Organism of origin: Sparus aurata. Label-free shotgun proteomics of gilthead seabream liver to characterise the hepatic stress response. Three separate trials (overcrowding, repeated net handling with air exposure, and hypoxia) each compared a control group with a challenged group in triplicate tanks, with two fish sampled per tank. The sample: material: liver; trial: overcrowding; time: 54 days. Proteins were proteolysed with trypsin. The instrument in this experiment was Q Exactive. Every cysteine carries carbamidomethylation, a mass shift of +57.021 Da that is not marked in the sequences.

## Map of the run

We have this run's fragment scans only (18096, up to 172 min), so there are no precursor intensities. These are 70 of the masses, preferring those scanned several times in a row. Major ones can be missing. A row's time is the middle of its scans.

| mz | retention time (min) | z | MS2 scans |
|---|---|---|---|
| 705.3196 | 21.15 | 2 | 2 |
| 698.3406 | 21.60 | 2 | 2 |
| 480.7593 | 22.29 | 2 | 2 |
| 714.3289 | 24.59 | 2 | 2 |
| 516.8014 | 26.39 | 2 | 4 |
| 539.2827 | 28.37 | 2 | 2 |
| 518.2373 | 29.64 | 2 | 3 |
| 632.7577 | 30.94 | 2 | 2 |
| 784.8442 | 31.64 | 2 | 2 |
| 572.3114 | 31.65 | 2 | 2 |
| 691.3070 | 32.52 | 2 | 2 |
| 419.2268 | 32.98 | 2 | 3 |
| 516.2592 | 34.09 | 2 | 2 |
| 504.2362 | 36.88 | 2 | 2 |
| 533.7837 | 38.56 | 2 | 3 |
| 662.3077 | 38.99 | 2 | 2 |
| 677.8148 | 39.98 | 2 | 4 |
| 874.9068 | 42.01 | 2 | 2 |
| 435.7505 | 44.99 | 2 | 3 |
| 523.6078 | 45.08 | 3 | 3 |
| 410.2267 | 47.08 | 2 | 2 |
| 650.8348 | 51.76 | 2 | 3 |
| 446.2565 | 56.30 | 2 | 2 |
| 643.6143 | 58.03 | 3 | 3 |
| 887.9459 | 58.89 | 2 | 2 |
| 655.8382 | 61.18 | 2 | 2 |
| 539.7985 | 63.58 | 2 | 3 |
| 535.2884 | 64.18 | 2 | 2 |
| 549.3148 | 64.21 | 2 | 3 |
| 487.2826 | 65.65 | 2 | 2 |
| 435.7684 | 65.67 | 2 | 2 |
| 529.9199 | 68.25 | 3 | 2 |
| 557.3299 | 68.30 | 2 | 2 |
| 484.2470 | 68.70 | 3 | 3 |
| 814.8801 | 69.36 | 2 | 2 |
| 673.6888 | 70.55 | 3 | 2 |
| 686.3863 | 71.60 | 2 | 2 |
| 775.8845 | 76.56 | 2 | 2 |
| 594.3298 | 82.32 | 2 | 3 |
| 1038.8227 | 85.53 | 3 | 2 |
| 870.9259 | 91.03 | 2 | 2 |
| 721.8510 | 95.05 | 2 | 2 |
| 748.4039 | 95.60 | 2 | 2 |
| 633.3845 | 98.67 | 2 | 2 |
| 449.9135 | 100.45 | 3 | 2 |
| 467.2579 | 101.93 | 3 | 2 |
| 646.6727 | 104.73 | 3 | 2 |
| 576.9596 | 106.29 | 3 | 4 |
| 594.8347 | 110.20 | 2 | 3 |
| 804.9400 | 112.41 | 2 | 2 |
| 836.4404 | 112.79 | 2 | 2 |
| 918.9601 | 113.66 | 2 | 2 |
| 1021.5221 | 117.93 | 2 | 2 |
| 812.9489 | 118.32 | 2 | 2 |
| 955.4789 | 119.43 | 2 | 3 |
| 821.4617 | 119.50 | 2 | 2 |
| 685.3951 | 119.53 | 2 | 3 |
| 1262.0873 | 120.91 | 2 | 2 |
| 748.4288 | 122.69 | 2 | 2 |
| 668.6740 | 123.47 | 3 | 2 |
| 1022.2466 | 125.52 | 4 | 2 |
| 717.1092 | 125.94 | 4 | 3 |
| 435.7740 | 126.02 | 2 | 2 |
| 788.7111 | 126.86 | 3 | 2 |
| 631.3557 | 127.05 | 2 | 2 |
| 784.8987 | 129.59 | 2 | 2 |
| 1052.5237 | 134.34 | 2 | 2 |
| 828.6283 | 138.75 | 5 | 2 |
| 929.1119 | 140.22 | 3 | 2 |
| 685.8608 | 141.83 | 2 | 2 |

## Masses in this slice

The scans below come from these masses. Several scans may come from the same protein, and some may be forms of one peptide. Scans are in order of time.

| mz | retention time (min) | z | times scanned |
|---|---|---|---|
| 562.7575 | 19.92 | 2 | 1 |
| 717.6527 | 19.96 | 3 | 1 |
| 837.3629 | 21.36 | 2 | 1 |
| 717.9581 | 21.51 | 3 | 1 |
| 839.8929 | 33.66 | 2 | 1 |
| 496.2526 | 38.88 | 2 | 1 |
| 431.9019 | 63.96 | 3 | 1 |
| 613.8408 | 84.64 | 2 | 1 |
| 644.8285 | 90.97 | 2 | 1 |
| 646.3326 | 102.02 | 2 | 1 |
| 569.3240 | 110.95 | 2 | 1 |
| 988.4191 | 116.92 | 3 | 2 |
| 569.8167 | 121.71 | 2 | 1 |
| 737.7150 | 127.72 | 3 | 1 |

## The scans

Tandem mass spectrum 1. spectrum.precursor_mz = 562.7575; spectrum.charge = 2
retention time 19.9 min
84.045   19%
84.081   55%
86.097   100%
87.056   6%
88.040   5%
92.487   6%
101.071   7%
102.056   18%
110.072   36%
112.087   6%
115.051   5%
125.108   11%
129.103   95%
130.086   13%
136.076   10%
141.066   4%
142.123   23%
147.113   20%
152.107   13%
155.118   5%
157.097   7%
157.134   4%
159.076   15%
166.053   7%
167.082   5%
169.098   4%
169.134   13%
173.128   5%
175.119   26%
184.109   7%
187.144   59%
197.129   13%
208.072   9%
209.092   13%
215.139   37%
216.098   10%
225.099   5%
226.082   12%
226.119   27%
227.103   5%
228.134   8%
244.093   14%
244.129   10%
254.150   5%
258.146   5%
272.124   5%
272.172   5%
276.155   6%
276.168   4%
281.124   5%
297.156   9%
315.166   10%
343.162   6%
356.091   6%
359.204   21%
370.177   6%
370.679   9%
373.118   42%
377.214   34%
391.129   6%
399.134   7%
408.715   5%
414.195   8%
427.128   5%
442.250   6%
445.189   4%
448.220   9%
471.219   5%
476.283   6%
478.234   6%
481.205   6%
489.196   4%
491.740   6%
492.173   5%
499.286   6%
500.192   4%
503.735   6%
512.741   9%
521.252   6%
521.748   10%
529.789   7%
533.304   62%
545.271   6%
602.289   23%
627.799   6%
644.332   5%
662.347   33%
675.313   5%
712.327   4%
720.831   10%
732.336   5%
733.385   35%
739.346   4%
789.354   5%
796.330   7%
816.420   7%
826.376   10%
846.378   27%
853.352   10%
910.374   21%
Assignments:
147.113  y1
276.155  y2
478.234  y4
796.330  y8
853.352  y9
910.374  y10
215.139  b2
129.103  y1-H2O
130.086  y1-NH3
258.146  y2-H2O
675.313  y7-CH4SO
732.336  y8-CH4SO
789.354  y9-CH4SO
846.378  y10-CH4SO
197.129  b2-H2O
254.150  b3-H2O
187.144  a2
216.098  internal TGG
84.045  immonium E-H2O
84.081  immonium K-NH3
86.097  immonium L/I
102.056  immonium E
Best candidate: LTGGGGGM(+15.99)MAEK, 85%; or LTGGGGGMM(+15.99)AEK, 10%
The fragments leave the site open.
Probable co-eluting peptide: ENM(+15.99)AEGVTTR/2 at m/z 562.26, with y1 175.119, b2 244.093, y2 276.168, y3 377.214, b3 391.129, y4 476.283, y5 533.304, y6 662.347, y7 733.385

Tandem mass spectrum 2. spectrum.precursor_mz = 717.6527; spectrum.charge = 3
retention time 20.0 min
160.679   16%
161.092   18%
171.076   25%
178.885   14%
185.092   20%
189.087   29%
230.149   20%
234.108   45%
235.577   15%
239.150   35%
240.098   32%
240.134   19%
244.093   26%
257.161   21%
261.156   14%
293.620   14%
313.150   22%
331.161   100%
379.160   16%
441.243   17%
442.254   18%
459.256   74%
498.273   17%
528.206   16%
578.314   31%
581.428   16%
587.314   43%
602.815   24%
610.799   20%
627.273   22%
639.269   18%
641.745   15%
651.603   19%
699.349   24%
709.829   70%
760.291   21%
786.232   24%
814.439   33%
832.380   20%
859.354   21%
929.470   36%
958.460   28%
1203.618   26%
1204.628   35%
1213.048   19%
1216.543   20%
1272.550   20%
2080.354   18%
Assignments:
234.108  y2
331.161  y3
459.256  y4
587.314  y5
958.460  y8
1216.543  y10
189.087  b2
313.150  y3-H2O
441.243  y4-H2O
171.076  b2-H2O
161.092  a2
Best candidate: STSGSGSVNTGEEDQQQKPSQ, 90%

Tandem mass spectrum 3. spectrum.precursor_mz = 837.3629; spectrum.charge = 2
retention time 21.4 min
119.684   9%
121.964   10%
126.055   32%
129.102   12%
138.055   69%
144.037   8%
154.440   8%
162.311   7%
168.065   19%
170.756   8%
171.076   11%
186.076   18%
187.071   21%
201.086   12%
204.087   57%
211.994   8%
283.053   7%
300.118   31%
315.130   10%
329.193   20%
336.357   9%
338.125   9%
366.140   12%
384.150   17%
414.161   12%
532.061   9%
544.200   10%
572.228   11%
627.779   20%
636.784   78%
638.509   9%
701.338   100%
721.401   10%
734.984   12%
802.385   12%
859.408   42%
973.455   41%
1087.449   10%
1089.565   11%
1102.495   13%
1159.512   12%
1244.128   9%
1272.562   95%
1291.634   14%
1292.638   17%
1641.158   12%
Assignments:
329.193  y3
701.338  y7
802.385  y8
859.408  y9
973.455  y10
1102.495  y11
1159.512  y12
1272.562  y13
636.784  y13++
187.071  b2
315.130  b4
572.228  b7
627.779  y13-H2O++
384.150  b5-H2O
171.076  internal P(+15.99)G
201.086  internal EA
300.118  internal P(+15.99)GE
414.161  internal P(+15.99)GEN
Best candidate: GEAGSP(+15.99)GENGTP(+15.99)GAMGPR, 70%; or GEAGSP(+15.99)GENGTPGAM(+15.99)GPR, 20%
The fragments leave the site open.

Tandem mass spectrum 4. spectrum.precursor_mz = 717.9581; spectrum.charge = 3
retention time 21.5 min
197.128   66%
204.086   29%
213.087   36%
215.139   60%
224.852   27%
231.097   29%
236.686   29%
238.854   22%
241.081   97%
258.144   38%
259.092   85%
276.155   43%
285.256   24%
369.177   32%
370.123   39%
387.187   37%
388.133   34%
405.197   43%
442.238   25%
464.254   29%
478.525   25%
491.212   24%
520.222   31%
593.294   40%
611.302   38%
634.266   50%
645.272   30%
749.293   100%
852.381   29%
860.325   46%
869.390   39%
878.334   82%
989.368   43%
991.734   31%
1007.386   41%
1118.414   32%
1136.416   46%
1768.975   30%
Assignments:
276.155  y2
405.197  y3
520.222  y4
634.266  y5
749.293  y6
878.334  y7
1007.386  y8
1136.416  y9
258.144  y2-H2O
387.187  y3-H2O
860.325  y7-H2O
989.368  y8-H2O
1118.414  y9-H2O
611.302  b5-H2O
869.390  b7-H2O
215.139  a2
231.097  internal EE-CO
241.081  internal EE-H2O
259.092  internal EE
370.123  internal EEE-H2O
388.133  internal EEE
Best candidate: EIKEEEEEEEEDNDEEK, 99%

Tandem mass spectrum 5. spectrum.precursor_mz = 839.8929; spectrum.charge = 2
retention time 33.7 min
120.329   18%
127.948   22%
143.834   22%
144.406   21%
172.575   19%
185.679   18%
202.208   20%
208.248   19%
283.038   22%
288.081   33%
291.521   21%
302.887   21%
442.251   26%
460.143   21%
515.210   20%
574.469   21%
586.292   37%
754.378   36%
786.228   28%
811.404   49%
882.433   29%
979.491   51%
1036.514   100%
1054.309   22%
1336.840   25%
Assignments:
586.292  y6
754.378  y8
811.404  y9
882.433  y10
979.491  y11
1036.514  y12
288.081  b3
515.210  b6
Best candidate: DGDVGAQGPAGPAGPAGER, 90%

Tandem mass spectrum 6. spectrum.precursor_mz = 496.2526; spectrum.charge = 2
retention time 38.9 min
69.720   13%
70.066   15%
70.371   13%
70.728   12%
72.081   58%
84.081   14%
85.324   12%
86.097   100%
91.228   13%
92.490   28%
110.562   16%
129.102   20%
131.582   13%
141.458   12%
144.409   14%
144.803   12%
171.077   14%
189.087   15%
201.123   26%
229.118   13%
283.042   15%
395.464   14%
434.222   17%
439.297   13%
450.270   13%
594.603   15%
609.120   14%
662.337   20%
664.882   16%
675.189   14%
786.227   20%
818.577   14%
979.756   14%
Assignments: no assignments
Best candidate: unknown

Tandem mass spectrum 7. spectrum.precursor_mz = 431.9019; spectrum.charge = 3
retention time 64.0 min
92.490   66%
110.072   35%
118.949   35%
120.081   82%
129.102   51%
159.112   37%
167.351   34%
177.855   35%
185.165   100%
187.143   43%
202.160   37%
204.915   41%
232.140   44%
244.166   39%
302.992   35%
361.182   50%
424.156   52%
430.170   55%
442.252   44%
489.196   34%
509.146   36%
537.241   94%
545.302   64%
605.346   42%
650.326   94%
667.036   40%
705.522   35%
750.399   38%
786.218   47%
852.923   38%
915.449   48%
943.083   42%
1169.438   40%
Assignments:
232.140  y2
361.182  y3
545.302  y5
424.156  b4
537.241  b5
650.326  b6
110.072  immonium H
Best candidate: N(+0.98)GNHIIVLAEGR, 90%; or NGN(+0.98)HIIVLAEGR, 5%
The fragments leave the site open.

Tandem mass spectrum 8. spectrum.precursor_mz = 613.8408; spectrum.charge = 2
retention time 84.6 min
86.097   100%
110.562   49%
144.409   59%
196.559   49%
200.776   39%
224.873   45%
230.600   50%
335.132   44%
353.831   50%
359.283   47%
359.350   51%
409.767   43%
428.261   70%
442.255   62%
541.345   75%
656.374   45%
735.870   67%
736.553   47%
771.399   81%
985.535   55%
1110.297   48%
Assignments:
985.535  y9
541.345  b5
86.097  immonium L/I
Best candidate: LQVISTSDHVK, 60%; or another sequence or form, 40%

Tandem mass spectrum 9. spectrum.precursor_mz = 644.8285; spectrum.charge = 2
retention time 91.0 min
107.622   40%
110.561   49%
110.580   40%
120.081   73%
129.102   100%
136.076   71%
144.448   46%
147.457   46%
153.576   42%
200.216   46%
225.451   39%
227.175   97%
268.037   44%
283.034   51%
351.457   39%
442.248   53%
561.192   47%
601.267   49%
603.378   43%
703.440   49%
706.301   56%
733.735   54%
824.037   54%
Assignments: no assignments
Best candidate: none found

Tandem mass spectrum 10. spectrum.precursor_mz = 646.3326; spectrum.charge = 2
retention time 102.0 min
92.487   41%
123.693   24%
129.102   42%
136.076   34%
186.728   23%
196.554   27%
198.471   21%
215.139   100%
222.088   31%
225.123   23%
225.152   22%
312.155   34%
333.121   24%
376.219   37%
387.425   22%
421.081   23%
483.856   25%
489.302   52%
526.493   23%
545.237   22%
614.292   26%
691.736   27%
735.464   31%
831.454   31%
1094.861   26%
Assignments:
376.219  y4
489.302  y5
831.454  y8
129.102  y1-H2O
225.123  b2-H2O
312.155  b3-H2O
215.139  a2
333.121  internal SMN
Best candidate: EISMNDIISAAK, 90%

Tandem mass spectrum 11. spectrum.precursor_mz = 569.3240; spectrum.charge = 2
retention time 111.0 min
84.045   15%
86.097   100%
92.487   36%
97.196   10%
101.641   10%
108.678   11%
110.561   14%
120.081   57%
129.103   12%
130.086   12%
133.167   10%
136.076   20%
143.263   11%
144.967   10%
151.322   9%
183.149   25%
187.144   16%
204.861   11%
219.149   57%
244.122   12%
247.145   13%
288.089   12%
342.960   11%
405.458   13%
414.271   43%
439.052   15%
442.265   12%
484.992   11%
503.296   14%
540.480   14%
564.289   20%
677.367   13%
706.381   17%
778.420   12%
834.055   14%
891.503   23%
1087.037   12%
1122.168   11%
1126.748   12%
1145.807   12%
Assignments:
564.289  y5
677.367  y6
778.420  y7
891.503  y8
247.145  b2
219.149  a2
86.097  immonium L/I
120.081  immonium F
Best candidate: FVLTLANGRF, 90%

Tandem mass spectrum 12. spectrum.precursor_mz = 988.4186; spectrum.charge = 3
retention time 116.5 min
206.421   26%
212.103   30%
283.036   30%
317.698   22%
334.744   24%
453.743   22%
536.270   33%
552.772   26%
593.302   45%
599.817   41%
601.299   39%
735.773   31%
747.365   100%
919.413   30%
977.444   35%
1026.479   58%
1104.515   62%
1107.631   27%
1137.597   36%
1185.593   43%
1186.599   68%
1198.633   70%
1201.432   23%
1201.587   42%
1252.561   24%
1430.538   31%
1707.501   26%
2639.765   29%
Assignments:
536.270  y4
747.365  y6
552.772  y9++
1201.587  y10
601.299  y10++
1137.597  y10-CH4SO
Best candidate: KPEDWDEDMDGEWEPPM(+15.99)IPNPEYK, 50%; or KPEDWDEDM(+15.99)DGEWEPPMIPNPEYK, 5%; or another sequence or form, 45%
The fragments leave the site open.

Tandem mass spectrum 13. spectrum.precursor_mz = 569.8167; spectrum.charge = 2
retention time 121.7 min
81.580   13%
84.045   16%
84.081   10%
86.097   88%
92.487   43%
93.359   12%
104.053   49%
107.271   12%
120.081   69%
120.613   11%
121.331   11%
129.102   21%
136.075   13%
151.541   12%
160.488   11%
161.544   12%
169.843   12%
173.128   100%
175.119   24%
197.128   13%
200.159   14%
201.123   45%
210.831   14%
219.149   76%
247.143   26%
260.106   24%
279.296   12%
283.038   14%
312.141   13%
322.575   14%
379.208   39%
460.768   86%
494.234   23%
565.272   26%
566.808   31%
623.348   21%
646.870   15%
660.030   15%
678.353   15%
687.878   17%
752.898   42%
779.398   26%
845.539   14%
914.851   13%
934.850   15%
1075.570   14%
Relative to scan 11, the neutral mass is about 0.99 Da heavier. The peaks in common include scan 11's b2. Shifted by that mass: scan 11's y5 to 565.272, y6 to 678.353, y7 to 779.398.
Assignments:
379.208  y3
494.234  y4
565.272  y5
678.353  y6
779.398  y7
247.143  b2
219.149  a2
86.097  immonium L/I
120.081  immonium F
Best candidate: FVLTLAN(+0.98)GRF, 99%

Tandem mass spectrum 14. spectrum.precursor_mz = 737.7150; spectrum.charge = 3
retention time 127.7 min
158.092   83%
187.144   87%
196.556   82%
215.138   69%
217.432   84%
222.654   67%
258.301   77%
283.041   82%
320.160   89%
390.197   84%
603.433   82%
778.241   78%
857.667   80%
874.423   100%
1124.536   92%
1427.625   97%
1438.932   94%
Assignments:
390.197  y3
874.423  y8
320.160  b3
Best candidate: GVYFTLVTLQSQGDQALNEK, 60%; or another sequence or form, 40%

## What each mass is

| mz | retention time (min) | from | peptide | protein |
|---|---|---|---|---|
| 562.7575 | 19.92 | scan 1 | LTGGGGGM(+15.99)MAEK (site uncertain) | SRP68 |
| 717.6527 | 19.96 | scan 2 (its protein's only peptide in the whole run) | STSGSGSVNTGEEDQQQKPSQ | ATXN3 (rests on one peptide) |
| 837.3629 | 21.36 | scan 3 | GEAGSP(+15.99)GENGTP(+15.99)GAMGPR (site uncertain) | col1a1a |
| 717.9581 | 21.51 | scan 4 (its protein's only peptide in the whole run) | EIKEEEEEEEEDNDEEK | sart1 (rests on one peptide) |
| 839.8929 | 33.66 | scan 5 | DGDVGAQGPAGPAGPAGER | col1a1a |
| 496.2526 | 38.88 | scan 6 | unassigned | - |
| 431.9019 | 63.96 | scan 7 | N(+0.98)GNHIIVLAEGR (site uncertain) | AHCY |
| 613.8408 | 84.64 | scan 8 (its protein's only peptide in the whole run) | LQVISTSDHVK (uncertain) | DNMT1, if the peptide is right (rests on one peptide) |
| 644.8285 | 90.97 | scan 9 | unassigned | - |
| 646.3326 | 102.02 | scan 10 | EISMNDIISAAK | ABCB11 |
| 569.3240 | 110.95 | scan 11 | FVLTLANGRF | DHRS1 |
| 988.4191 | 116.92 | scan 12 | KPEDWDEDMDGEWEPPM(+15.99)IPNPEYK (uncertain) | calr3b, if the peptide is right |
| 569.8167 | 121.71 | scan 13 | FVLTLAN(+0.98)GRF | DHRS1 |
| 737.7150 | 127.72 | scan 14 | GVYFTLVTLQSQGDQALNEK (uncertain) | ABCB11, if the peptide is right |

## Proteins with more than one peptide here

- Scans 3 and 5: 2 peptides of Collagen, type I, alpha 1a (col1a1a, A0A671YMN4). These scans cover residues 269-286 and 595-613 of its 1445 residues.